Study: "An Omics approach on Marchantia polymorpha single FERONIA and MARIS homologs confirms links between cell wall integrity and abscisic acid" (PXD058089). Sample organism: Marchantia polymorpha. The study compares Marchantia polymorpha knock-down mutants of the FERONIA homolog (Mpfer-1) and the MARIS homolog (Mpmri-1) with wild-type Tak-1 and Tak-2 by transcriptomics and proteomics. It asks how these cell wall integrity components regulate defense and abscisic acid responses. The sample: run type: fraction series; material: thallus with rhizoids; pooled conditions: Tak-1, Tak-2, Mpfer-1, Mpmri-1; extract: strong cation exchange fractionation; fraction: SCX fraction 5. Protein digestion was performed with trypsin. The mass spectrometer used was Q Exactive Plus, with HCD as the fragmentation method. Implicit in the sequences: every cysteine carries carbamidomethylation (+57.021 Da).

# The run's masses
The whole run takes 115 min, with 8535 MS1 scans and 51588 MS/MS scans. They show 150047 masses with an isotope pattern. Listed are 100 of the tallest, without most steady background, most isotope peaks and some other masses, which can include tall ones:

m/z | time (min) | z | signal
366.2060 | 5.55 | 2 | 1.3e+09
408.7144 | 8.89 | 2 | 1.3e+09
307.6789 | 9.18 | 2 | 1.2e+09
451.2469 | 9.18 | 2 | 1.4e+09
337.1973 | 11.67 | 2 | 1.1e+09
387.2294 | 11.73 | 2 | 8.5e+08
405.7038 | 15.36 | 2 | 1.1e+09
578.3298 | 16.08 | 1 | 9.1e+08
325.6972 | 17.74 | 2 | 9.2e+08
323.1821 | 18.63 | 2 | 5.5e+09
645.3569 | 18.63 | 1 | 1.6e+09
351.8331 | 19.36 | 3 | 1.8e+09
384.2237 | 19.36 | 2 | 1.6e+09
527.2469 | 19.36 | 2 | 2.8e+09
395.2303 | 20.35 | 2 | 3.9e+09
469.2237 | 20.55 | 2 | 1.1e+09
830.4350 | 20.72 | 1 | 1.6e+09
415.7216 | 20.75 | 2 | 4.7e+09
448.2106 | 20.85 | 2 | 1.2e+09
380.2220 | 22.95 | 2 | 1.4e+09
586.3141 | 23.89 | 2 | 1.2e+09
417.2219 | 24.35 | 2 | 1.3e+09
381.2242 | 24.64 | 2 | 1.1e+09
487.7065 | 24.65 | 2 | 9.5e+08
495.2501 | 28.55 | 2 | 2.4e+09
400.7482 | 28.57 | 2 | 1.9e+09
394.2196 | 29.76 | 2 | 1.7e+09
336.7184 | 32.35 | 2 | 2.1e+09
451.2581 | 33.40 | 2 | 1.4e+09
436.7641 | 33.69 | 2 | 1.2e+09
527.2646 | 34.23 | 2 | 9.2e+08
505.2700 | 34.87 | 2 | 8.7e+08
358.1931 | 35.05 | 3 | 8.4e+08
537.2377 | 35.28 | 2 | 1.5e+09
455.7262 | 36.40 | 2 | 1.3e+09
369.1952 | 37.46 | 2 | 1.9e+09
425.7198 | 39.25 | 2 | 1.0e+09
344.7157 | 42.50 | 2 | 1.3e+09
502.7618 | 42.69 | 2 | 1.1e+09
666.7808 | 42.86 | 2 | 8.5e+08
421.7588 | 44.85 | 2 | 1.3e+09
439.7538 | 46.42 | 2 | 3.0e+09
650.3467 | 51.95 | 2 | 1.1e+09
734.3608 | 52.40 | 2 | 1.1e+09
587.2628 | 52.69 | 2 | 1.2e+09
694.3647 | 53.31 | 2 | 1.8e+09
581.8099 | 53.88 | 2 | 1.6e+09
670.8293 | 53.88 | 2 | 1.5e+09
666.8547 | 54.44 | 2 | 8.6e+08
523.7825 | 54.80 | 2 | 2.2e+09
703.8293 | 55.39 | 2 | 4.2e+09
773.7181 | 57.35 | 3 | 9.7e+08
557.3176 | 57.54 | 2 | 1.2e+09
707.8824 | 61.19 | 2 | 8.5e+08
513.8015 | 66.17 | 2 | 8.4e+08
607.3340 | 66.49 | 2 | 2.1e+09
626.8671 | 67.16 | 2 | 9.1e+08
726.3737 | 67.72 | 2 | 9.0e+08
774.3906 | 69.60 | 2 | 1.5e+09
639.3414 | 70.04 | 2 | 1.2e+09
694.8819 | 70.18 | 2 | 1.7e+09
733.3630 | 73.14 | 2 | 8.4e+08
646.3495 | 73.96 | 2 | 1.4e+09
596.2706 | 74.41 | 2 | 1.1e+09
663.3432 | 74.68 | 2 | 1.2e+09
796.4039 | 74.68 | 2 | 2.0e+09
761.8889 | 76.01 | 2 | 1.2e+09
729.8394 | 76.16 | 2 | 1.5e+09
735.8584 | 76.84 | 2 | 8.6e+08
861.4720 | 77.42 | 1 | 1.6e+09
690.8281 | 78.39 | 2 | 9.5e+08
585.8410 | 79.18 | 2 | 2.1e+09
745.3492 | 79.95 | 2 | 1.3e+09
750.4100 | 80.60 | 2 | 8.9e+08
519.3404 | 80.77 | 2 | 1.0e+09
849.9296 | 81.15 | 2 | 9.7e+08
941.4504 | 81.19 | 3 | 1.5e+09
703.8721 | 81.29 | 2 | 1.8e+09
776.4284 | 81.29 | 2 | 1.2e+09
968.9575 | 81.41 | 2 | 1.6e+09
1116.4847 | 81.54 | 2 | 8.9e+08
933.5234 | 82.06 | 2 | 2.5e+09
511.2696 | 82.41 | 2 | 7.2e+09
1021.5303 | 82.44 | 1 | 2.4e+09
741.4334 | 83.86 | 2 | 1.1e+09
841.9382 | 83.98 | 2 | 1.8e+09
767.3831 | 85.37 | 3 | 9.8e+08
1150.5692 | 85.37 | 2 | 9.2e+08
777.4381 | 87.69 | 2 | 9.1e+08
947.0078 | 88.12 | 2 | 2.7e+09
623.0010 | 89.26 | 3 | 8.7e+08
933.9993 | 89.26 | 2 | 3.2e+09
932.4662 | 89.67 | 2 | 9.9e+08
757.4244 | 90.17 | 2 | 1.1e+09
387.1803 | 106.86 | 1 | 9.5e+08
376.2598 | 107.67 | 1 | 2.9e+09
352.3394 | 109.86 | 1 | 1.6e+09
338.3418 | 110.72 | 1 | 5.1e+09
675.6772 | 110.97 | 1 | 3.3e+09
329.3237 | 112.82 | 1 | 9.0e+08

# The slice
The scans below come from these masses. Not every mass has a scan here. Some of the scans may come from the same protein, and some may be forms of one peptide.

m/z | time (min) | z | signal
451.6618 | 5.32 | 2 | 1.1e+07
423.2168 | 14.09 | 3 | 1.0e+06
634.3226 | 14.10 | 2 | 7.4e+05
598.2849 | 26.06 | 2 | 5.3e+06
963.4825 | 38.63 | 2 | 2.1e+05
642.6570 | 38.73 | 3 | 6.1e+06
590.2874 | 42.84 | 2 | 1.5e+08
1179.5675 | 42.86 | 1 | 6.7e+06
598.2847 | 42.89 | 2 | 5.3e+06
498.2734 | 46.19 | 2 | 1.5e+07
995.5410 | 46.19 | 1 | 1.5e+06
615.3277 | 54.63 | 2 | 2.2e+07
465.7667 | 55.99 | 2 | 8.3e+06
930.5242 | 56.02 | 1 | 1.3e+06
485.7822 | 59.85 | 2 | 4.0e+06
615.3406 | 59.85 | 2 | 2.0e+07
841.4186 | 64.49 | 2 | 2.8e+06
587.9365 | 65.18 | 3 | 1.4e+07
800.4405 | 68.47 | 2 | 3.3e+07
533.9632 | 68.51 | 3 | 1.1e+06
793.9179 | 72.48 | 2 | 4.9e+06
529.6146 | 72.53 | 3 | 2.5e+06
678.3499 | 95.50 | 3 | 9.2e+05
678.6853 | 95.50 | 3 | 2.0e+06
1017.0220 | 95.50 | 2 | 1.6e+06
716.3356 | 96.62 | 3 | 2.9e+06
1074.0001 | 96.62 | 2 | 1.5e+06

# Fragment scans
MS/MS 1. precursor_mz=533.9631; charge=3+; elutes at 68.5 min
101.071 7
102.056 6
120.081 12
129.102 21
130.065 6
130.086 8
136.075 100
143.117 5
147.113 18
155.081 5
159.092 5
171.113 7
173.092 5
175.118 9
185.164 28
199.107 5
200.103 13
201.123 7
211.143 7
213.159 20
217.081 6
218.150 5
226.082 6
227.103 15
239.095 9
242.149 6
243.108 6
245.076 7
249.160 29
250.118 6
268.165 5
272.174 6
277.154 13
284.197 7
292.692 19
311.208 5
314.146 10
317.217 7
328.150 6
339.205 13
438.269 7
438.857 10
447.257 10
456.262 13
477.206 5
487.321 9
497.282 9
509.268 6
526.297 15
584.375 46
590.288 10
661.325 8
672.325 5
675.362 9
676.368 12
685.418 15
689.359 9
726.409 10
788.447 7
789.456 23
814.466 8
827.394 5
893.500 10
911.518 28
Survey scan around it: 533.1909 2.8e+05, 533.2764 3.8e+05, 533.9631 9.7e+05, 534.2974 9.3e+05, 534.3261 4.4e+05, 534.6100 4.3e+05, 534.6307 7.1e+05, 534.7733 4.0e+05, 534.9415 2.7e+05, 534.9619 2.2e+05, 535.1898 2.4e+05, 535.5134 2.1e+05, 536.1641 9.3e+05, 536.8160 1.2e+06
Fragment ions: 147.113 [y(1) +K], 317.217 [y(3) +AV], 487.321 [y(5) +GL], 584.375 [y(6) +P], 292.692 [y(6)^2+], 685.418 [y(7) +T], 814.466 [y(8) +E], 911.518 [y(9) +P], 456.262 [y(9)^2+], 213.159 [b(2) +VL], 284.197 [b(3) +A], 526.297 [b(5) +QN], 689.359 [b(6) +Y], 129.102 [y(1)-H2O], 130.086 [y(1)-NH3], 893.500 [y(9)-H2O], 447.257 [y(9)-H2O^2+], 509.268 [b(5)-NH3], 185.164 [a(2)], 143.117 [int GL-CO], 155.081 [int PG], 171.113 [int GL], 199.107 [int TP], 200.103 [int AQ], 227.103 [int PE], 242.149 [int GLA], 243.108 [int QN], 268.165 [int PGL], 314.146 [int AQN], 328.150 [int PET], 339.205 [int PGLA], 438.269 [int PGLAV], 477.206 [int AQNY], 101.071 [imm. Q], 102.056 [imm. E], 136.075 [imm. Y]
Interpretation: VLAQNYPETPGLAVK (prob. 98%)

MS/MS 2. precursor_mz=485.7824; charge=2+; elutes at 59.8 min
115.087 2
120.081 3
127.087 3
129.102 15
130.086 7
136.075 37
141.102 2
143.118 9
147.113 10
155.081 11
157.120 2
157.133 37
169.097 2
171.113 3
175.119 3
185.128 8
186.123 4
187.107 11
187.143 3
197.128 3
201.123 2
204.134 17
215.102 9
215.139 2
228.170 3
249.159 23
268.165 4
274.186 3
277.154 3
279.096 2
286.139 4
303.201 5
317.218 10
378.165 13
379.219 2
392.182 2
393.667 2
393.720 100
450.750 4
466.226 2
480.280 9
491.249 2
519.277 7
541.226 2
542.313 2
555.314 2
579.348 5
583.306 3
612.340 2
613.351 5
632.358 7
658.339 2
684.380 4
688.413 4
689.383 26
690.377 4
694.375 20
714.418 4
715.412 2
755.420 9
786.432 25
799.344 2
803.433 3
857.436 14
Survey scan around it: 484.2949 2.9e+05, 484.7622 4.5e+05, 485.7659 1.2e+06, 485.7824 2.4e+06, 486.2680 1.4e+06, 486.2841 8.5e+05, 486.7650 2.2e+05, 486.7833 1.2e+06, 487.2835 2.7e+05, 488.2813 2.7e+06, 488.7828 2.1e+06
Fragment ions: 147.113 [y(1) +K], 204.134 [y(2) +G], 303.201 [y(3) +V], 519.277 [y(5) +SE], 632.358 [y(6) +L], 689.383 [y(7) +G], 786.432 [y(8) +P], 393.720 [y(8)^2+], 185.128 [b(2) +AI], 129.102 [y(1)-H2O], 130.086 [y(1)-NH3], 186.123 [y(2)-H2O], 187.107 [y(2)-NH3], 157.133 [a(2)], 127.087 [int PG-CO], 143.118 [int GL-CO], 155.081 [int PG], 171.113 [int GL], 201.123 [int LS], 268.165 [int IPG], 286.139 [int EVG], 583.306 [int PGLSEV]
Interpretation: AIPGLSEVGK (prob. 99%)

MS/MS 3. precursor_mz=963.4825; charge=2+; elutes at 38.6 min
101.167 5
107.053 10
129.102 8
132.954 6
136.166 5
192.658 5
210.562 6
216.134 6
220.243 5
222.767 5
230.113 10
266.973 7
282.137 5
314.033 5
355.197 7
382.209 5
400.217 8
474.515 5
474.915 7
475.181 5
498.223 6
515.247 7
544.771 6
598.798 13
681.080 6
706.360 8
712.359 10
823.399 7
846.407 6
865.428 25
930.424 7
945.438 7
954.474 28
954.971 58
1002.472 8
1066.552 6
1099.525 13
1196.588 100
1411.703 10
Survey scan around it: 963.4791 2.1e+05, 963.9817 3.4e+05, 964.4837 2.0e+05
Fragment ions: 846.407 [y(8)], 1002.472 [y(10) +GV], 1099.525 [y(11) +P], 1196.588 [y(12) +P], 598.798 [y(12)^2+], 1411.703 [y(14) +SK], 706.360 [y(14)^2+], 230.113 [b(2) +QT], 400.217 [b(4) +AV], 515.247 [b(5) +D], 382.209 [b(4)-H2O], 498.223 [b(5)-NH3], 712.359 [b(7)-H2O], 954.474 [parent-H2O^2+], 954.971 [parent-NH3^2+], 216.134 [int SK]
Interpretation: QTAVDSKPPGVSEESAAPR (prob. 90%)

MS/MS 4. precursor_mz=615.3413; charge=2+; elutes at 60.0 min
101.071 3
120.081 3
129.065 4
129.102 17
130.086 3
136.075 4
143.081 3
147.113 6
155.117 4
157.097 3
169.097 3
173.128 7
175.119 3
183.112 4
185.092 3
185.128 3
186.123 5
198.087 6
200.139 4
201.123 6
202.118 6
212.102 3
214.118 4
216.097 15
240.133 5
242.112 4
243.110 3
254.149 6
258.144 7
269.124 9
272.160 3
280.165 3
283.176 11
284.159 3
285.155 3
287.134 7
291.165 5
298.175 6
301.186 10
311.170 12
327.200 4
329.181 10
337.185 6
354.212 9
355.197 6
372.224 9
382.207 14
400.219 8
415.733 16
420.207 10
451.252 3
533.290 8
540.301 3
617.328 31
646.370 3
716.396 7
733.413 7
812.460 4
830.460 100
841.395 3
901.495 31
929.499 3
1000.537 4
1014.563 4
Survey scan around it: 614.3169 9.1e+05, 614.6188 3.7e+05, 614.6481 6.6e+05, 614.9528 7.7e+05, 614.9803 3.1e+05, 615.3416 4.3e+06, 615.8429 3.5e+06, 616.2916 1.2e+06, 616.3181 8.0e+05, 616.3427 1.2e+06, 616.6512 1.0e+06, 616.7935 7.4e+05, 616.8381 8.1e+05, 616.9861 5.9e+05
Fragment ions: 147.113 [y(1) +K], 291.165 [y(3) +GS], 420.207 [y(4) +E], 533.290 [y(5) +I], 646.370 [y(6) +I], 733.413 [y(7) +S], 830.460 [y(8) +P], 415.733 [y(8)^2+], 901.495 [y(9) +A], 451.252 [y(9)^2+], 129.065 [b(2) +AG], 216.097 [b(3) +S], 329.181 [b(4) +L], 400.219 [b(5) +A], 129.102 [y(1)-H2O], 130.086 [y(1)-NH3], 198.087 [b(3)-H2O], 311.170 [b(4)-H2O], 382.207 [b(5)-H2O], 101.071 [a(2)], 301.186 [a(4)], 372.224 [a(5)], 157.097 [int PS-CO], 169.097 [int AP], 173.128 [int SL-CO], 183.112 [int SL-H2O], 185.092 [int PS], 185.128 [int LA], 201.123 [int SL], 240.133 [int GSL-H2O], 254.149 [int SLA-H2O], 258.144 [int GSL], 272.160 [int SLA], 280.165 [int PSI-H2O], 298.175 [int PSI], 540.301 [int PSIIE]
Interpretation: AGSLAPSIIEGSK (prob. 99%)

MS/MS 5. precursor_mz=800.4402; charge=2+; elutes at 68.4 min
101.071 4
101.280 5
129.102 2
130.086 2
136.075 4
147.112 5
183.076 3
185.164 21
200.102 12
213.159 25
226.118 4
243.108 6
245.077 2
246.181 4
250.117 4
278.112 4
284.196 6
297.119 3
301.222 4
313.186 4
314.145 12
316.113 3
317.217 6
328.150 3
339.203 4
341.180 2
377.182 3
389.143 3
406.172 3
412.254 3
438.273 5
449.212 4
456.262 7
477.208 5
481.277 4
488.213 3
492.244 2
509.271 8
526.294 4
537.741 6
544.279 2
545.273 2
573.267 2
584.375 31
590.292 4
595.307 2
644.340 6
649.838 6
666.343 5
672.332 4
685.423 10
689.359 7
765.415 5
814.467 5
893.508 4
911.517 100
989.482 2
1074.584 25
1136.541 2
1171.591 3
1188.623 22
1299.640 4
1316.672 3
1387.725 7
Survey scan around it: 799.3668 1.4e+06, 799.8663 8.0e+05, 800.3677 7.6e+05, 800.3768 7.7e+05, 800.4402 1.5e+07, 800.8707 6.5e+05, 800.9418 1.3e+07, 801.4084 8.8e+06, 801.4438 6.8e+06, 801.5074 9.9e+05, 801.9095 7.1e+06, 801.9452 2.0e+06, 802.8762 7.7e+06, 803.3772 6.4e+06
Same neutral mass as scan 1, in a different charge state and at about the same time. Shared peaks include that scan's b(6), y(1), y(3), y(6), y(7), y(8), y(9) and y(9)^2+.
Fragment ions: 147.112 [y(1) +K], 246.181 [y(2) +V], 317.217 [y(3) +A], 584.375 [y(6) +PGL], 685.423 [y(7) +T], 814.467 [y(8) +E], 911.517 [y(9) +P], 456.262 [y(9)^2+], 1074.584 [y(10) +Y], 1188.623 [y(11) +N], 1316.672 [y(12) +Q], 1387.725 [y(13) +A], 213.159 [b(2) +VL], 284.196 [b(3) +A], 412.254 [b(4) +Q], 526.294 [b(5) +N], 689.359 [b(6) +Y], 129.102 [y(1)-H2O], 130.086 [y(1)-NH3], 893.508 [y(9)-H2O], 1171.591 [y(11)-NH3], 649.838 [y(12)-H2O^2+], 509.271 [b(5)-NH3], 672.332 [b(6)-NH3], 185.164 [a(2)], 200.102 [int AQ], 243.108 [int QN], 250.117 [int NY-CO], 278.112 [int NY], 313.186 [int LAQ], 314.145 [int AQN], 328.150 [int PET], 339.203 [int PGLA], 406.172 [int QNY], 438.273 [int PGLAV], 477.208 [int AQNY], 595.307 [int PETPGL], 101.071 [imm. Q], 136.075 [imm. Y]
Interpretation: VLAQNYPETPGLAVK (prob. 99%)

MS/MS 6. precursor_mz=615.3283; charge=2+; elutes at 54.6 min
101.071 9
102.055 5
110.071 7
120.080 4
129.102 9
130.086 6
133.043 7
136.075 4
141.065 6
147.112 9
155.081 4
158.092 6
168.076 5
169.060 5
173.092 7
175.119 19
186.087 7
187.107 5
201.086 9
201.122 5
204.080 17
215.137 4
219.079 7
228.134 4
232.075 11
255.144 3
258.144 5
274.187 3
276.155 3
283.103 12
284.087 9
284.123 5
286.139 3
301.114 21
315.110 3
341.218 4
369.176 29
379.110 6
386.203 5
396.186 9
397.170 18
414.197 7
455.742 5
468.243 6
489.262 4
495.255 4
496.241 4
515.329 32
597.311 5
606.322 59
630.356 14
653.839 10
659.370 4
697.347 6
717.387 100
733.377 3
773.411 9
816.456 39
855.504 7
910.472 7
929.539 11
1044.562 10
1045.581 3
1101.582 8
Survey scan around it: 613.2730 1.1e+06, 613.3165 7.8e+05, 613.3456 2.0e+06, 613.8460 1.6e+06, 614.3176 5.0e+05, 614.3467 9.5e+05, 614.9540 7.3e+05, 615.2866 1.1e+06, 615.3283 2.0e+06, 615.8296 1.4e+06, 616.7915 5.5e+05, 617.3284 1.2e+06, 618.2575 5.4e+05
Fragment ions: 175.119 [y(1) +R], 274.187 [y(2) +V], 515.329 [y(5) +GAI], 630.356 [y(6) +D], 717.387 [y(7) +S], 816.456 [y(8) +V], 929.539 [y(9) +L], 1044.562 [y(10) +D], 1101.582 [y(11) +G], 186.087 [b(2) +QG], 301.114 [b(3) +D], 414.197 [b(4) +L], 168.076 [b(2)-H2O], 169.060 [b(2)-NH3], 283.103 [b(3)-H2O], 284.087 [b(3)-NH3], 396.186 [b(4)-H2O], 397.170 [b(4)-NH3], 495.255 [b(5)-H2O], 496.241 [b(5)-NH3], 101.071 [a(1)], 158.092 [a(2)], 386.203 [a(4)], 606.322 [parent-H2O^2+], 187.107 [int VS], 286.139 [int GDL], 341.218 [int GAIV]
Interpretation: QGDLVSDGAIVR (prob. 99%)

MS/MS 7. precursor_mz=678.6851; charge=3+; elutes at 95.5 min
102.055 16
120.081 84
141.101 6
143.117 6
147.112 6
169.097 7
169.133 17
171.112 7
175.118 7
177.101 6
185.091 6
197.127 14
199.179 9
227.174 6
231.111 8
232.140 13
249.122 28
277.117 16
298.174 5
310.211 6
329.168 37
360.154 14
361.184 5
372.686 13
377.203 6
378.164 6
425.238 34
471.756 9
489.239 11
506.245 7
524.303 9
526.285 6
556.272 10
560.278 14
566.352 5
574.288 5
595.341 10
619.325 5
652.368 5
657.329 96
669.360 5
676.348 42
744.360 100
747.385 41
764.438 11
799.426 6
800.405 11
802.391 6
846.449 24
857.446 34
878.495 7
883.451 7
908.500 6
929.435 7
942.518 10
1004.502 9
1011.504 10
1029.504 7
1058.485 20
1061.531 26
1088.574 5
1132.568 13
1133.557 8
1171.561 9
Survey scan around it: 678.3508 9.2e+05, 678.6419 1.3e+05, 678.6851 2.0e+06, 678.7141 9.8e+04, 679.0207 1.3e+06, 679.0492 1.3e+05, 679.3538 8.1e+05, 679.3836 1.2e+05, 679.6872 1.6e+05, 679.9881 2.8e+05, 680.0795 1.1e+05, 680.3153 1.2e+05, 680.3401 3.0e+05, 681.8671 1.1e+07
Fragment ions: 175.118 [y(1) +R], 232.140 [y(2) +G], 361.184 [y(3) +E], 489.239 [y(4) +Q], 560.278 [y(5) +A], 657.329 [y(6) +P], 329.168 [y(6)^2+], 744.360 [y(7) +S], 372.686 [y(7)^2+], 857.446 [y(8) +L], 1004.502 [y(9) +F], 1061.531 [y(10) +G], 1132.568 [y(11) +A], 277.117 [b(2) +EF], 378.164 [b(3) +T], 574.288 [b(5) +PV], 802.391 [b(7) +ID], 360.154 [b(3)-H2O], 556.272 [b(5)-H2O], 669.360 [b(6)-H2O], 883.451 [b(8)-H2O], 1011.504 [b(10)-H2O], 102.055 [a(1)], 249.122 [a(2)], 141.101 [int PA-CO], 143.117 [int VA-CO], 169.097 [int PA], 169.133 [int PV-CO], 171.112 [int VA], 185.091 [int SP], 197.127 [int PV], 298.174 [int TPV], 310.211 [int PVI], 425.238 [int PVID], 524.303 [int PVIDV], 595.341 [int PVIDVA], 120.081 [imm. F]
Interpretation: EFTPVIDVAGFLSPAQEGR selected as M+1 (prob. 99%)

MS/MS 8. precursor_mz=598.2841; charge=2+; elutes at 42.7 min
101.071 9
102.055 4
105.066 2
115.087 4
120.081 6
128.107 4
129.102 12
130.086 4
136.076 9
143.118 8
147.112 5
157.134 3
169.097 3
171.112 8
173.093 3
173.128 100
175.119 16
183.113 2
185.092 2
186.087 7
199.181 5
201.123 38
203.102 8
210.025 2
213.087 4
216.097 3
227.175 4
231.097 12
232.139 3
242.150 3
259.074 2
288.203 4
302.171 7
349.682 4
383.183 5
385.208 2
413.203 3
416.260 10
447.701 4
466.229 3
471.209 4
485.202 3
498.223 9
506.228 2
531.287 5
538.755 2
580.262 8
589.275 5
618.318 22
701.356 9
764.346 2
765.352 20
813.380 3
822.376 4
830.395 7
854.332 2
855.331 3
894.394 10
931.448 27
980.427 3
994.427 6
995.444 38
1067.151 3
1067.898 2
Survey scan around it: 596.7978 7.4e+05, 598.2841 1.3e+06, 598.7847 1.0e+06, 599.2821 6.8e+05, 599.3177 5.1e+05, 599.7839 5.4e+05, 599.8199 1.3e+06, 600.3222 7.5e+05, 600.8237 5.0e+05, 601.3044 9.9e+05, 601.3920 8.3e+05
Fragment ions: 175.119 [y(1) +R], 288.203 [y(2) +L], 416.260 [y(3) +Q], 531.287 [y(4) +D], 618.318 [y(5) +S], 765.352 [y(6) +M[Oxidation]], 383.183 [y(6)^2+], 894.394 [y(7) +E], 447.701 [y(7)^2+], 995.444 [y(8) +T], 498.223 [y(8)^2+], 201.123 [b(2) +TV], 302.171 [b(3) +T], 701.356 [y(6)-CH4SO], 830.395 [y(7)-CH4SO], 931.448 [y(8)-CH4SO], 466.229 [y(8)-CH4SO^2+], 538.755 [y(9)-H2O^2+], 183.113 [b(2)-H2O], 413.203 [b(4)-H2O], 173.128 [a(2)], 589.275 [parent-H2O^2+], 203.102 [int TE-CO], 213.087 [int TE-H2O], 231.097 [int TE], 242.150 [int QL], 101.071 [imm. Q], 102.055 [imm. E]
Interpretation: TVTEM[Oxidation]SDQLR (prob. 99%)

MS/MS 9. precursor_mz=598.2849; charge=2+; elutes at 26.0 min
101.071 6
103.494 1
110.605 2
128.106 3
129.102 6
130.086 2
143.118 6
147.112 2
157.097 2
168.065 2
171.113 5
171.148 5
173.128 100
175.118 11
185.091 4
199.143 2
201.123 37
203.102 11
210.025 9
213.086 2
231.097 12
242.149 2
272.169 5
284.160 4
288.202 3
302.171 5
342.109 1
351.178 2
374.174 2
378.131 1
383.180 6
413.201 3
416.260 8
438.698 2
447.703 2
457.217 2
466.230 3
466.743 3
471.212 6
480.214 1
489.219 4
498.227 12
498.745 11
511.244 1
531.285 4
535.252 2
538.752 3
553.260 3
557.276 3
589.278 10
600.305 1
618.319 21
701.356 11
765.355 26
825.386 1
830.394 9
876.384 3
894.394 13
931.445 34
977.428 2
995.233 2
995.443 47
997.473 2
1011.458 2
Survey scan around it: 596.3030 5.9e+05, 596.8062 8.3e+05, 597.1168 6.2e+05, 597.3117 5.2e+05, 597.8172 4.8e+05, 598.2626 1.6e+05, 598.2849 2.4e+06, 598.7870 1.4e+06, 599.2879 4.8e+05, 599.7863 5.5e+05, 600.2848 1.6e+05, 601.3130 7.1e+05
The same precursor as scan 8, but 17 min earlier. Recurring here: scan 8's y(4), y(5), y(6), y(6)^2+, y(7), y(7)^2+, y(8) and y(8)^2+.
Fragment ions: 175.118 [y(1) +R], 288.202 [y(2) +L], 416.260 [y(3) +Q], 531.285 [y(4) +D], 618.319 [y(5) +S], 765.355 [y(6) +M[Oxidation]], 383.180 [y(6)^2+], 894.394 [y(7) +E], 447.703 [y(7)^2+], 995.443 [y(8) +T], 498.227 [y(8)^2+], 201.123 [b(2) +TV], 302.171 [b(3) +T], 600.305 [y(5)-H2O], 701.356 [y(6)-CH4SO], 374.174 [y(6)-H2O^2+], 830.394 [y(7)-CH4SO], 876.384 [y(7)-H2O], 438.698 [y(7)-H2O^2+], 931.445 [y(8)-CH4SO], 977.428 [y(8)-H2O], 489.219 [y(8)-H2O^2+], 538.752 [y(9)-H2O^2+], 284.160 [b(3)-H2O], 413.201 [b(4)-H2O], 173.128 [a(2)], 589.278 [parent-H2O^2+], 203.102 [int TE-CO], 213.086 [int TE-H2O], 231.097 [int TE], 242.149 [int QL], 378.131 [int TEM[Oxidation]], 101.071 [imm. Q]
Interpretation: TVTEM[Oxidation]SDQLR (prob. 99%)

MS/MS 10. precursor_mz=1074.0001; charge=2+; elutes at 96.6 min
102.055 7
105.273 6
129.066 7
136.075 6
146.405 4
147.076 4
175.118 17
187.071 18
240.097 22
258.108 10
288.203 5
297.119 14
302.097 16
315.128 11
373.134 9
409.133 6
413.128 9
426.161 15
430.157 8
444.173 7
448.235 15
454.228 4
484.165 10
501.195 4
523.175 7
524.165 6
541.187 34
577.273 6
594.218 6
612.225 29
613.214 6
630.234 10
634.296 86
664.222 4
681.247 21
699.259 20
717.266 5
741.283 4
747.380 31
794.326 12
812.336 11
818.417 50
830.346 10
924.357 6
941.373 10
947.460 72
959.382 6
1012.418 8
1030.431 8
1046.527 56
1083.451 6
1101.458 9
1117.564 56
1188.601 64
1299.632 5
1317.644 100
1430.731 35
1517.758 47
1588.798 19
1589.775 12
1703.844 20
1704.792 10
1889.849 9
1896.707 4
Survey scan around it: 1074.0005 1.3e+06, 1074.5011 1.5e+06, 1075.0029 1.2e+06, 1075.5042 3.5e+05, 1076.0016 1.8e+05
Fragment ions: 175.118 [y(1) +R], 288.203 [y(2) +L], 448.235 [y(3) +C], 577.273 [y(4) +E], 634.296 [y(5) +G], 747.380 [y(6) +I], 818.417 [y(7) +A], 947.460 [y(8) +E], 1046.527 [y(9) +V], 1117.564 [y(10) +A], 1188.601 [y(11) +A], 1317.644 [y(12) +E], 1430.731 [y(13) +I], 1517.758 [y(14) +S], 1588.798 [y(15) +A], 258.108 [b(2) +EQ], 315.128 [b(3) +G], 444.173 [b(4) +E], 630.234 [b(6) +DA], 717.266 [b(7) +S], 830.346 [b(8) +I], 1030.431 [b(10) +EA], 1101.458 [b(11) +A], 1299.632 [y(12)-H2O], 240.097 [b(2)-H2O], 297.119 [b(3)-H2O], 426.161 [b(4)-H2O], 541.187 [b(5)-H2O], 612.225 [b(6)-H2O], 613.214 [b(6)-NH3], 699.259 [b(7)-H2O], 812.336 [b(8)-H2O], 941.373 [b(9)-H2O], 1012.418 [b(10)-H2O], 1083.451 [b(11)-H2O], 102.055 [a(1)], 187.071 [int GE], 302.097 [int GED], 373.134 [int GEDA], 430.157 [int QGED]
Interpretation: EQGEDASIEAAVEAIGECLR (prob. 99%)

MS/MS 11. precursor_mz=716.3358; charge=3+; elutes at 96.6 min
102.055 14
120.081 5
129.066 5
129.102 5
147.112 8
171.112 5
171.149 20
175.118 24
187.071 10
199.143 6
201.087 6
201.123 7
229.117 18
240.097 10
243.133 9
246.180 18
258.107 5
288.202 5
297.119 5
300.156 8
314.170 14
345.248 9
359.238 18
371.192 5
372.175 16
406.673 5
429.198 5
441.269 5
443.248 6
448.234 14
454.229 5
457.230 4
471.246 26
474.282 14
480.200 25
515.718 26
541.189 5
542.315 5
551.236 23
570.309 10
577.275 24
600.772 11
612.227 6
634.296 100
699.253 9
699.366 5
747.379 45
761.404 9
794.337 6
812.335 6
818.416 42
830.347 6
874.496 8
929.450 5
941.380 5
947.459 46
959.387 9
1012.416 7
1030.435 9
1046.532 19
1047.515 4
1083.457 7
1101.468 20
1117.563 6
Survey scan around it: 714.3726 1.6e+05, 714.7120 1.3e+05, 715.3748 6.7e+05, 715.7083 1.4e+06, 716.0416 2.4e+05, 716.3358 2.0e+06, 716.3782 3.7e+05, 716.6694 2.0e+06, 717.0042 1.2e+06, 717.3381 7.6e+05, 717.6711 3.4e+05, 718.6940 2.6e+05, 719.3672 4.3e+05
Same neutral mass as scan 10, at another charge and at about the same time. Recurring here: scan 10's y(3), y(4), y(5), y(6), y(7), y(8), y(9) and y(10).
Fragment ions: 175.118 [y(1) +R], 288.202 [y(2) +L], 448.234 [y(3) +C], 577.275 [y(4) +E], 634.296 [y(5) +G], 747.379 [y(6) +I], 818.416 [y(7) +A], 947.459 [y(8) +E], 1046.532 [y(9) +V], 1117.563 [y(10) +A], 258.107 [b(2) +EQ], 830.347 [b(8)], 959.387 [b(9) +E], 1030.435 [b(10) +A], 1101.468 [b(11) +A], 929.450 [y(8)-H2O], 240.097 [b(2)-H2O], 297.119 [b(3)-H2O], 541.189 [b(5)-H2O], 612.227 [b(6)-H2O], 699.253 [b(7)-H2O], 812.335 [b(8)-H2O], 941.380 [b(9)-H2O], 1012.416 [b(10)-H2O], 1083.457 [b(11)-H2O], 102.055 [a(1)], 171.112 [int AV], 187.071 [int GE], 201.087 [int EA], 201.123 [int SI], 229.117 [int VE], 243.133 [int IE], 300.156 [int AVE], 314.170 [int IEA], 371.192 [int EAAV]
Interpretation: EQGEDASIEAAVEAIGECLR (prob. 99%)

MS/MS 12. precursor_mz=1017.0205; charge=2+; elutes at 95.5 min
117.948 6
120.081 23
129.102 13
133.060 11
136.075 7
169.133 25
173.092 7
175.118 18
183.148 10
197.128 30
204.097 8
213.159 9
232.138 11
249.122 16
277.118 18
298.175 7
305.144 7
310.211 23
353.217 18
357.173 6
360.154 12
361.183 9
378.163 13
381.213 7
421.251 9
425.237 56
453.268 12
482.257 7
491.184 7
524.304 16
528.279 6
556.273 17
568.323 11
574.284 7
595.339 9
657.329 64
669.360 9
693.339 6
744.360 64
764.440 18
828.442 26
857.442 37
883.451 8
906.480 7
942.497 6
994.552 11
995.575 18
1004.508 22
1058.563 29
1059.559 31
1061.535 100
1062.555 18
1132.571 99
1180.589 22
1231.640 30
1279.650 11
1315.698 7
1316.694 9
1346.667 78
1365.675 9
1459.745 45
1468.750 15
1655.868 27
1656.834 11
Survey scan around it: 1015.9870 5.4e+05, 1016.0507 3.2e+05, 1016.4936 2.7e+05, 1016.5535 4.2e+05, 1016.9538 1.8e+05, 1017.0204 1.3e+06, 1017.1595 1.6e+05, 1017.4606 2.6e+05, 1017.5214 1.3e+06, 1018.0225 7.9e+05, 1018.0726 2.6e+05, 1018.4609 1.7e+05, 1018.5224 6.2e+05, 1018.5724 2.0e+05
Fragment ions: 175.118 [y(1) +R], 232.138 [y(2) +G], 361.183 [y(3) +E], 657.329 [y(6) +PAQ], 744.360 [y(7) +S], 857.442 [y(8) +L], 1004.508 [y(9) +F], 1061.535 [y(10) +G], 1132.571 [y(11) +A], 1231.640 [y(12) +V], 1346.667 [y(13) +D], 1459.745 [y(14) +I], 1655.868 [y(16) +PV], 828.442 [y(16)^2+], 277.118 [b(2) +EF], 378.163 [b(3) +T], 574.284 [b(5) +PV], 360.154 [b(3)-H2O], 556.273 [b(5)-H2O], 669.360 [b(6)-H2O], 883.451 [b(8)-H2O], 249.122 [a(2)], 169.133 [int PV-CO], 197.128 [int PV], 213.159 [int VI], 298.175 [int TPV], 310.211 [int PVI], 425.237 [int PVID], 524.304 [int PVIDV], 595.339 [int PVIDVA], 120.081 [imm. F]
Interpretation: EFTPVIDVAGFLSPAQEGR (prob. 99%)

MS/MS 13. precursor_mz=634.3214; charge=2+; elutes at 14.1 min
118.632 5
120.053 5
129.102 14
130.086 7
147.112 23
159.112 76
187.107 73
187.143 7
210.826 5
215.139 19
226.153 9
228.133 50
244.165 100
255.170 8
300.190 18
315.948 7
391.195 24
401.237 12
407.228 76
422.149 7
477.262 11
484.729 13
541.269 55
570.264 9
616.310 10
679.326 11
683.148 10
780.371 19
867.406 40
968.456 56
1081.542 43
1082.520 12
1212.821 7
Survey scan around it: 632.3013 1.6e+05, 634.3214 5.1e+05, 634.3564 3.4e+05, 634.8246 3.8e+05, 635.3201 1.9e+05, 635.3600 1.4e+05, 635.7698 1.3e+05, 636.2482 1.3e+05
Fragment ions: 147.112 [y(1) +K], 477.262 [y(4) +KSD], 679.326 [y(6) +SD], 780.371 [y(7) +T], 867.406 [y(8) +S], 968.456 [y(9) +T], 484.729 [y(9)^2+], 1081.542 [y(10) +L], 541.269 [y(10)^2+], 187.107 [b(2) +SV], 300.190 [b(3) +L], 401.237 [b(4) +T], 129.102 [y(1)-H2O], 130.086 [y(1)-NH3], 159.112 [a(2)], 187.143 [int LT-CO], 215.139 [int LT]
Interpretation: SVLTSTSDKSDK (prob. 99%)

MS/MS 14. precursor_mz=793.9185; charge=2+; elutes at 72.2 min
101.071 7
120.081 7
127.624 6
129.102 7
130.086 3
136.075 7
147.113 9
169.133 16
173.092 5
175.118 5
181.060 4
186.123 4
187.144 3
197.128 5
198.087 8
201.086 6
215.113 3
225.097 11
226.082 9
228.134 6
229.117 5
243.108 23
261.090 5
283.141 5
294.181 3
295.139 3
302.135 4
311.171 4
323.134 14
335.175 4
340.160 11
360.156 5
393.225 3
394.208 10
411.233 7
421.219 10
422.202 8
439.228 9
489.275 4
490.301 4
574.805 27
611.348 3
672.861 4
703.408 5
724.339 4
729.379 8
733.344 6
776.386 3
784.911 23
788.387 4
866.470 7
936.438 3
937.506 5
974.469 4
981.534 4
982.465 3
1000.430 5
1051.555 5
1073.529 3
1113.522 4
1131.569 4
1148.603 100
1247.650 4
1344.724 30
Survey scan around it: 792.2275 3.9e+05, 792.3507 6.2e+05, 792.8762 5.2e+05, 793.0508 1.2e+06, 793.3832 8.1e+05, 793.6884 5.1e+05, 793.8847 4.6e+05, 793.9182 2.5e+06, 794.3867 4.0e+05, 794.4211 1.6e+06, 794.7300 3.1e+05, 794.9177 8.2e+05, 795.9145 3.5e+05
Fragment ions: 175.118 [y(1) +R], 489.275 [y(5)], 703.408 [y(7) +TL], 866.470 [y(8) +Y], 937.506 [y(9) +A], 1051.555 [y(10) +N], 1148.603 [y(11) +P], 574.805 [y(11)^2+], 1344.724 [y(13) +PV], 672.861 [y(13)^2+], 243.108 [b(2) +QN], 340.160 [b(3) +P], 439.228 [b(4) +V], 1131.569 [y(11)-NH3], 225.097 [b(2)-H2O], 226.082 [b(2)-NH3], 323.134 [b(3)-NH3], 421.219 [b(4)-H2O], 422.202 [b(4)-NH3], 101.071 [a(1)], 215.113 [a(2)], 411.233 [a(4)], 784.911 [parent-H2O^2+], 169.133 [int PV-CO], 197.128 [int PV], 283.141 [int PNA], 294.181 [int PVP], 311.171 [int NPV], 136.075 [imm. Y]
Interpretation: QNPVPNAYTLAVSGR (prob. 99%)

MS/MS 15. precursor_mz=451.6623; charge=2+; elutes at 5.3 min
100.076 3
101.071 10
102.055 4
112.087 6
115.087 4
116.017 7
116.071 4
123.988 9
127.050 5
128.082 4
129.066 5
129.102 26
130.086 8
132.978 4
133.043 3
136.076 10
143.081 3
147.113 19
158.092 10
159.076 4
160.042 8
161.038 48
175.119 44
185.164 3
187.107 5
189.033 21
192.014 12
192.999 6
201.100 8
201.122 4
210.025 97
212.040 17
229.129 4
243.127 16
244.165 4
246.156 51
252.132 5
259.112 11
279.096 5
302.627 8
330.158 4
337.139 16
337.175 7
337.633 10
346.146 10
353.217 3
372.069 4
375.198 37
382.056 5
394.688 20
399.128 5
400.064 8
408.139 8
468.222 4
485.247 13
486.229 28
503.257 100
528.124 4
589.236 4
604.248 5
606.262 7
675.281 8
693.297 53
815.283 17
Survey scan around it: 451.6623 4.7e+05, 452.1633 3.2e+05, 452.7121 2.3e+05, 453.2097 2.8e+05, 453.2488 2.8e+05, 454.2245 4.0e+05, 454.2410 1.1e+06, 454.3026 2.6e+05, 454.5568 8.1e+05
Fragment ions: no assignments
Interpretation: unidentified

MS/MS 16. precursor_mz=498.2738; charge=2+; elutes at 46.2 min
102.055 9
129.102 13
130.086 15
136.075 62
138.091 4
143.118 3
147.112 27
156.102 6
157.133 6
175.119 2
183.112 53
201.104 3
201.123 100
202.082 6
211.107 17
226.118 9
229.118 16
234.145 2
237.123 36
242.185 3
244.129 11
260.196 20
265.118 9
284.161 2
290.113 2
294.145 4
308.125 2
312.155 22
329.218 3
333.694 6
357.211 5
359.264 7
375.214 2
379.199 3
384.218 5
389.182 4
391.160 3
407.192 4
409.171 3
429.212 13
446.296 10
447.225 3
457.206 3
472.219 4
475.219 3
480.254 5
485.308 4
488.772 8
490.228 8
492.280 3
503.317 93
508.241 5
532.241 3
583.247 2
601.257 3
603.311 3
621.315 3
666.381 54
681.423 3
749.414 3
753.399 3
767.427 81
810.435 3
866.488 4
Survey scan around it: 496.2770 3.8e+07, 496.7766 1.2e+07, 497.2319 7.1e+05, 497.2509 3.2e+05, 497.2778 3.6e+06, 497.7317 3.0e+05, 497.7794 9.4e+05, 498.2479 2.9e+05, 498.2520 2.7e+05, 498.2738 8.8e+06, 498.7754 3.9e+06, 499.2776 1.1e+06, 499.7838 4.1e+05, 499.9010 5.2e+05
Fragment ions: 147.112 [y(1) +K], 260.196 [y(2) +I], 359.264 [y(3) +V], 446.296 [y(4) +S], 503.317 [y(5) +G], 666.381 [y(6) +Y], 333.694 [y(6)^2+], 767.427 [y(7) +T], 384.218 [y(7)^2+], 866.488 [y(8) +V], 229.118 [b(2) +EV], 129.102 [y(1)-H2O], 130.086 [y(1)-NH3], 242.185 [y(2)-H2O], 485.308 [y(5)-H2O], 749.414 [y(7)-H2O], 375.214 [y(7)-H2O^2+], 211.107 [b(2)-H2O], 312.155 [b(3)-H2O], 475.219 [b(4)-H2O], 532.241 [b(5)-H2O], 102.055 [a(1)], 201.123 [a(2)], 226.118 [int GSV-H2O], 237.123 [int TY-CO], 244.129 [int GSV], 265.118 [int TY], 290.113 [int YGS-H2O], 308.125 [int YGS], 357.211 [int GSVI], 407.192 [int YGSV], 409.171 [int TYGS], 136.075 [imm. Y]
Interpretation: EVTYGSVIK (prob. 99%)

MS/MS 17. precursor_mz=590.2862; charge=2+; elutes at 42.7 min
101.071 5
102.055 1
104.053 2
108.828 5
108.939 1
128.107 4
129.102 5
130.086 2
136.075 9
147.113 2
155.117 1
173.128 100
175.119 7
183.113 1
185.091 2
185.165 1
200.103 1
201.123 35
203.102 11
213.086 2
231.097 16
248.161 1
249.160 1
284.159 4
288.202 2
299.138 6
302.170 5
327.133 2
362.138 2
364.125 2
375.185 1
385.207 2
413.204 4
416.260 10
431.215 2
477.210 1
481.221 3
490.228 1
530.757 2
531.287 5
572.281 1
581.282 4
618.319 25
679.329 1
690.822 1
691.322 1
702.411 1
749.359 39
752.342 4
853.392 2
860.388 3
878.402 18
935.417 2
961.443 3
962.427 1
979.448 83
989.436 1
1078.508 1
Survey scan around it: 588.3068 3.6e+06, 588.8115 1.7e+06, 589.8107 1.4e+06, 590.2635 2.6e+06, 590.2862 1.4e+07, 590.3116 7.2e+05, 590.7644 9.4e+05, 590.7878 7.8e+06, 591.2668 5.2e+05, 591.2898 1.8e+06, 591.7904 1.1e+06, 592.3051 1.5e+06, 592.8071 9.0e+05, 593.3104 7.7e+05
Relative to scan 8, the neutral mass is about 16.00 Da lighter. The peaks in common include scan 8's b(2), b(3), y(1), y(2), y(3), y(4) and y(5). Moved by the same mass, divided by the ion's charge: scan 8's y(6) to 749.359, y(6)^2+ to 375.185, y(7) to 878.402, y(8) to 979.448, y(8)^2+ to 490.228.
Fragment ions: 175.119 [y(1) +R], 288.202 [y(2) +L], 416.260 [y(3) +Q], 531.287 [y(4) +D], 618.319 [y(5) +S], 749.359 [y(6) +M], 375.185 [y(6)^2+], 878.402 [y(7) +E], 979.448 [y(8) +T], 490.228 [y(8)^2+], 1078.508 [y(9) +V], 201.123 [b(2) +TV], 302.170 [b(3) +T], 431.215 [b(4) +E], 860.388 [y(7)-H2O], 961.443 [y(8)-H2O], 962.427 [y(8)-NH3], 481.221 [y(8)-H2O^2+], 530.757 [y(9)-H2O^2+], 183.113 [b(2)-H2O], 284.159 [b(3)-H2O], 413.204 [b(4)-H2O], 173.128 [a(2)], 581.282 [parent-H2O^2+], 203.102 [int TE-CO], 213.086 [int TE-H2O], 231.097 [int TE], 362.138 [int TEM], 101.071 [imm. Q], 102.055 [imm. E], 104.053 [imm. M]
Interpretation: TVTEMSDQLR (prob. 99%)

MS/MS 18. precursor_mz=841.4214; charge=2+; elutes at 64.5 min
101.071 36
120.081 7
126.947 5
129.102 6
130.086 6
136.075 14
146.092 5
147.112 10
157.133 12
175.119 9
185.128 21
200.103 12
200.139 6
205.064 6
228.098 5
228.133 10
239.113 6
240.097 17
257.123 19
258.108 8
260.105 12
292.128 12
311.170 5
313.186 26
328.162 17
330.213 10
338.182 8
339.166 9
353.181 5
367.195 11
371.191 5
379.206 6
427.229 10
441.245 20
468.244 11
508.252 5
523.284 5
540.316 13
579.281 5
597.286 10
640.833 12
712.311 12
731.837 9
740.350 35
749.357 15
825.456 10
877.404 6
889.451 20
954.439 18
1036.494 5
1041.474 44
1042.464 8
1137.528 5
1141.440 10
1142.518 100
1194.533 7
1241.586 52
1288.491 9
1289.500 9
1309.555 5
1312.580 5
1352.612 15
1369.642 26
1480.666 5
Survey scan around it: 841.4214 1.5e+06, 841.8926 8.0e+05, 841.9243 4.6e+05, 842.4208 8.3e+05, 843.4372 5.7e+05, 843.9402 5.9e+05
Fragment ions: 147.112 [y(1) +K], 367.195 [y(3) +GY], 468.244 [y(4) +T], 597.286 [y(5) +E], 712.311 [y(6) +D], 954.439 [y(8) +LE], 1041.474 [y(9) +S], 1142.518 [y(10) +T], 1241.586 [y(11) +V], 1369.642 [y(12) +Q], 749.357 [y(13)^2+ +Q], 185.128 [b(2) +IA], 313.186 [b(3) +Q], 441.245 [b(4) +Q], 540.316 [b(5) +V], 129.102 [y(1)-H2O], 130.086 [y(1)-NH3], 579.281 [y(5)-H2O], 1352.612 [y(12)-NH3], 1480.666 [y(13)-NH3], 740.350 [y(13)-H2O^2+], 523.284 [b(5)-NH3], 157.133 [a(2)], 200.103 [int AQ], 200.139 [int QV-CO], 228.133 [int QV], 257.123 [int QQ], 328.162 [int AQQ], 427.229 [int AQQV], 101.071 [imm. Q], 136.075 [imm. Y]
Interpretation: IAQQVTSLEDETGYK (prob. 99%)

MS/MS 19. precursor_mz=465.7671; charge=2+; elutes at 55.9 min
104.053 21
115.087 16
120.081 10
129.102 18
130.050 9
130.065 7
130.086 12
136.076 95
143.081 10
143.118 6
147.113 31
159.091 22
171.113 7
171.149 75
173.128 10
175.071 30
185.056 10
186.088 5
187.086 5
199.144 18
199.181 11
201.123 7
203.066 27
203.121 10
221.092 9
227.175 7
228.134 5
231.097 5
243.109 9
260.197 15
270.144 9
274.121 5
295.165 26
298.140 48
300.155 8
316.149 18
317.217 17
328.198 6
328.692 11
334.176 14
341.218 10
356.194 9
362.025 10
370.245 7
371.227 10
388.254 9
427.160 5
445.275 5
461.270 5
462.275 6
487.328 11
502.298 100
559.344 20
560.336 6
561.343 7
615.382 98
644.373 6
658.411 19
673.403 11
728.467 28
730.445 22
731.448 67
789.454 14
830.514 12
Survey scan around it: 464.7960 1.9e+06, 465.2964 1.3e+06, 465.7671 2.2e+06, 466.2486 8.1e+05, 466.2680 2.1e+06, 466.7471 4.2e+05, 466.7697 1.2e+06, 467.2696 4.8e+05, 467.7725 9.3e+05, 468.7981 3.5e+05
Fragment ions: 147.113 [y(1) +K], 260.197 [y(2) +L], 317.217 [y(3) +G], 445.275 [y(4) +Q], 502.298 [y(5) +G], 615.382 [y(6) +L], 728.467 [y(7) +L], 203.066 [b(2) +DS], 316.149 [b(3) +L], 129.102 [y(1)-H2O], 130.086 [y(1)-NH3], 185.056 [b(2)-H2O], 298.140 [b(3)-H2O], 175.071 [a(2)], 243.109 [int GQG], 356.194 [int LGQG], 371.227 [int SLLG]
Interpretation: DSLLGQGLK (prob. 99%)

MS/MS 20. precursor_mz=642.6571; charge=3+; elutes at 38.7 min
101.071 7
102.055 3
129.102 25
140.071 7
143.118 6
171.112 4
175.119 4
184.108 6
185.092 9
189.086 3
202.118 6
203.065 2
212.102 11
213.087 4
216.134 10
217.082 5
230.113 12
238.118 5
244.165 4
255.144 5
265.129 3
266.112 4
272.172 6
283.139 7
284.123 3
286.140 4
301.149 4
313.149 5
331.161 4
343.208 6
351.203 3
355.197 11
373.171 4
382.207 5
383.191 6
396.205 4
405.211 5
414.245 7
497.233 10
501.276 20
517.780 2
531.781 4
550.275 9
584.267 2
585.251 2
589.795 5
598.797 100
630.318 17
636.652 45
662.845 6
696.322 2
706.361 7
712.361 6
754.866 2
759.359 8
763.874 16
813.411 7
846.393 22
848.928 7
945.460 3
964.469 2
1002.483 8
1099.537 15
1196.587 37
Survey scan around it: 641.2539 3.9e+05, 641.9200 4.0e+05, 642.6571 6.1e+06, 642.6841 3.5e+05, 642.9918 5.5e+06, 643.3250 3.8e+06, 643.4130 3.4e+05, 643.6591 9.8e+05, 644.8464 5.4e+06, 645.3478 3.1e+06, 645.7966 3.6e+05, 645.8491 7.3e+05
Same neutral mass as scan 3, at another charge and at about the same time. Recurring here: that scan's b(2), y(8), y(10), y(11), y(12), y(12)^2+ and y(14)^2+.
Fragment ions: 175.119 [y(1) +R], 272.172 [y(2) +P], 343.208 [y(3) +A], 414.245 [y(4) +A], 501.276 [y(5) +S], 630.318 [y(6) +E], 759.359 [y(7) +E], 846.393 [y(8) +S], 945.460 [y(9) +V], 1002.483 [y(10) +G], 1099.537 [y(11) +P], 550.275 [y(11)^2+], 1196.587 [y(12) +P], 598.797 [y(12)^2+], 662.845 [y(13)^2+ +K], 706.361 [y(14)^2+ +S], 763.874 [y(15)^2+ +D], 813.411 [y(16)^2+ +V], 848.928 [y(17)^2+ +A], 230.113 [b(2) +QT], 301.149 [b(3) +A], 255.144 [y(2)-NH3], 589.795 [y(12)-H2O^2+], 754.866 [y(15)-H2O^2+], 212.102 [b(2)-H2O], 213.087 [b(2)-NH3], 283.139 [b(3)-H2O], 284.123 [b(3)-NH3], 382.207 [b(4)-H2O], 383.191 [b(4)-NH3], 497.233 [b(5)-H2O], 584.267 [b(6)-H2O], 585.251 [b(6)-NH3], 712.361 [b(7)-H2O], 405.211 [b(8)-H2O^2+], 964.469 [b(10)-NH3], 531.781 [b(11)-H2O^2+], 101.071 [a(1)], 202.118 [a(2)], 636.652 [parent-H2O^3+], 143.118 [int AV-CO], 171.112 [int AV], 189.086 [int SE-CO], 203.065 [int DS], 216.134 [int SK], 217.082 [int SE], 286.140 [int AVD], 313.149 [int DSK-H2O], 331.161 [int DSK], 351.203 [int PPGV], 373.171 [int AVDS], 102.055 [imm. E]
Interpretation: QTAVDSKPPGVSEESAAPR (prob. 99%)

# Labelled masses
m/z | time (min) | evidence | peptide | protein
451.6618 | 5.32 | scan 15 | no label | -
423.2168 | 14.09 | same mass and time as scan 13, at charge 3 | SVLTSTSDKSDK | DUF7798 domain-containing protein (A0A176WKM9)
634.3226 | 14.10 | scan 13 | SVLTSTSDKSDK | DUF7798 domain-containing protein (A0A176WKM9)
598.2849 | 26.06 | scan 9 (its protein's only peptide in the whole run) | TVTEM[Oxidation]SDQLR | Uncharacterized protein (A0A176VQJ2) (rests on one peptide)
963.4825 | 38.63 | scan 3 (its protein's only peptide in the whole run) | QTAVDSKPPGVSEESAAPR | Uncharacterized protein (A0A176VQ74) (rests on one peptide)
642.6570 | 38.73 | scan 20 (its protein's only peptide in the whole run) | QTAVDSKPPGVSEESAAPR | Uncharacterized protein (A0A176VQ74) (rests on one peptide)
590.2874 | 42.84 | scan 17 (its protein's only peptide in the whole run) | TVTEMSDQLR | Uncharacterized protein (A0A176VQJ2) (rests on one peptide)
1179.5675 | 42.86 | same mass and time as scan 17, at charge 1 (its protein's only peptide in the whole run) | TVTEMSDQLR | Uncharacterized protein (A0A176VQJ2) (rests on one peptide)
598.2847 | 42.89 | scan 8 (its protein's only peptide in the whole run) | TVTEM[Oxidation]SDQLR | Uncharacterized protein (A0A176VQJ2) (rests on one peptide)
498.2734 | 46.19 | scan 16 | EVTYGSVIK | MIR domain-containing protein (A0A176VF99)
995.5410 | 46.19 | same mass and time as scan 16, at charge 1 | EVTYGSVIK | MIR domain-containing protein (A0A176VF99)
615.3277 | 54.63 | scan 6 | QGDLVSDGAIVR | MIR domain-containing protein (A0A176VF99)
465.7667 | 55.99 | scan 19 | DSLLGQGLK | DUF7798 domain-containing protein (A0A176WKM9)
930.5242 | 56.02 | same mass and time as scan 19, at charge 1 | DSLLGQGLK | DUF7798 domain-containing protein (A0A176WKM9)
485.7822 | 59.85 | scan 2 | AIPGLSEVGK | Peptidase M48 domain-containing protein (A0A176VY56)
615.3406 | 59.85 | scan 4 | AGSLAPSIIEGSK | DUF7798 domain-containing protein (A0A176WKM9)
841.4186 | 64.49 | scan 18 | IAQQVTSLEDETGYK | TPM domain-containing protein (A0A176WU07)
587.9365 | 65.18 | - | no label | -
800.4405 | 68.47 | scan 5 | VLAQNYPETPGLAVK | TPM domain-containing protein (A0A176WU07)
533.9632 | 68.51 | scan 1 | VLAQNYPETPGLAVK | TPM domain-containing protein (A0A176WU07)
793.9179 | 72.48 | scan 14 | QNPVPNAYTLAVSGR | Peptidase M48 domain-containing protein (A0A176VY56)
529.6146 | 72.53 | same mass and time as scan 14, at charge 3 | QNPVPNAYTLAVSGR | Peptidase M48 domain-containing protein (A0A176VY56)
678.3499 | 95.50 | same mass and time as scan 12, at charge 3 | EFTPVIDVAGFLSPAQEGR | TPM domain-containing protein (A0A176WU07)
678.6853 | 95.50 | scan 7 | EFTPVIDVAGFLSPAQEGR selected as M+1 | TPM domain-containing protein (A0A176WU07)
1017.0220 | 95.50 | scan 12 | EFTPVIDVAGFLSPAQEGR | TPM domain-containing protein (A0A176WU07)
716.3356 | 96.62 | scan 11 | EQGEDASIEAAVEAIGECLR | TPM domain-containing protein (A0A176WU07)
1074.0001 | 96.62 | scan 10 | EQGEDASIEAAVEAIGECLR | TPM domain-containing protein (A0A176WU07)

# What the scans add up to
- Scans 1, 5, 7, 10, 11, 12 and 18: 4 peptides of TPM domain-containing protein (AXG93_500s1020, A0A176WU07). These scans cover residues 24-57, 60-74 and 128-147 of its 159 residues.
- Scans 2 and 14: 2 peptides of Peptidase M48 domain-containing protein (AXG93_4368s1980, A0A176VY56). These scans cover residues 251-260 and 312-326 of its 514 residues.
- Scans 4, 13 and 19: 3 peptides of DUF7798 domain-containing protein (AXG93_2651s1210, A0A176WKM9). These scans cover residues 130-138, 189-201 and 400-411 of its 528 residues.
- Scans 6 and 16: 2 peptides of MIR domain-containing protein (AXG93_3756s1340, A0A176VF99). These scans cover residues 136-144 and 195-206 of its 321 residues.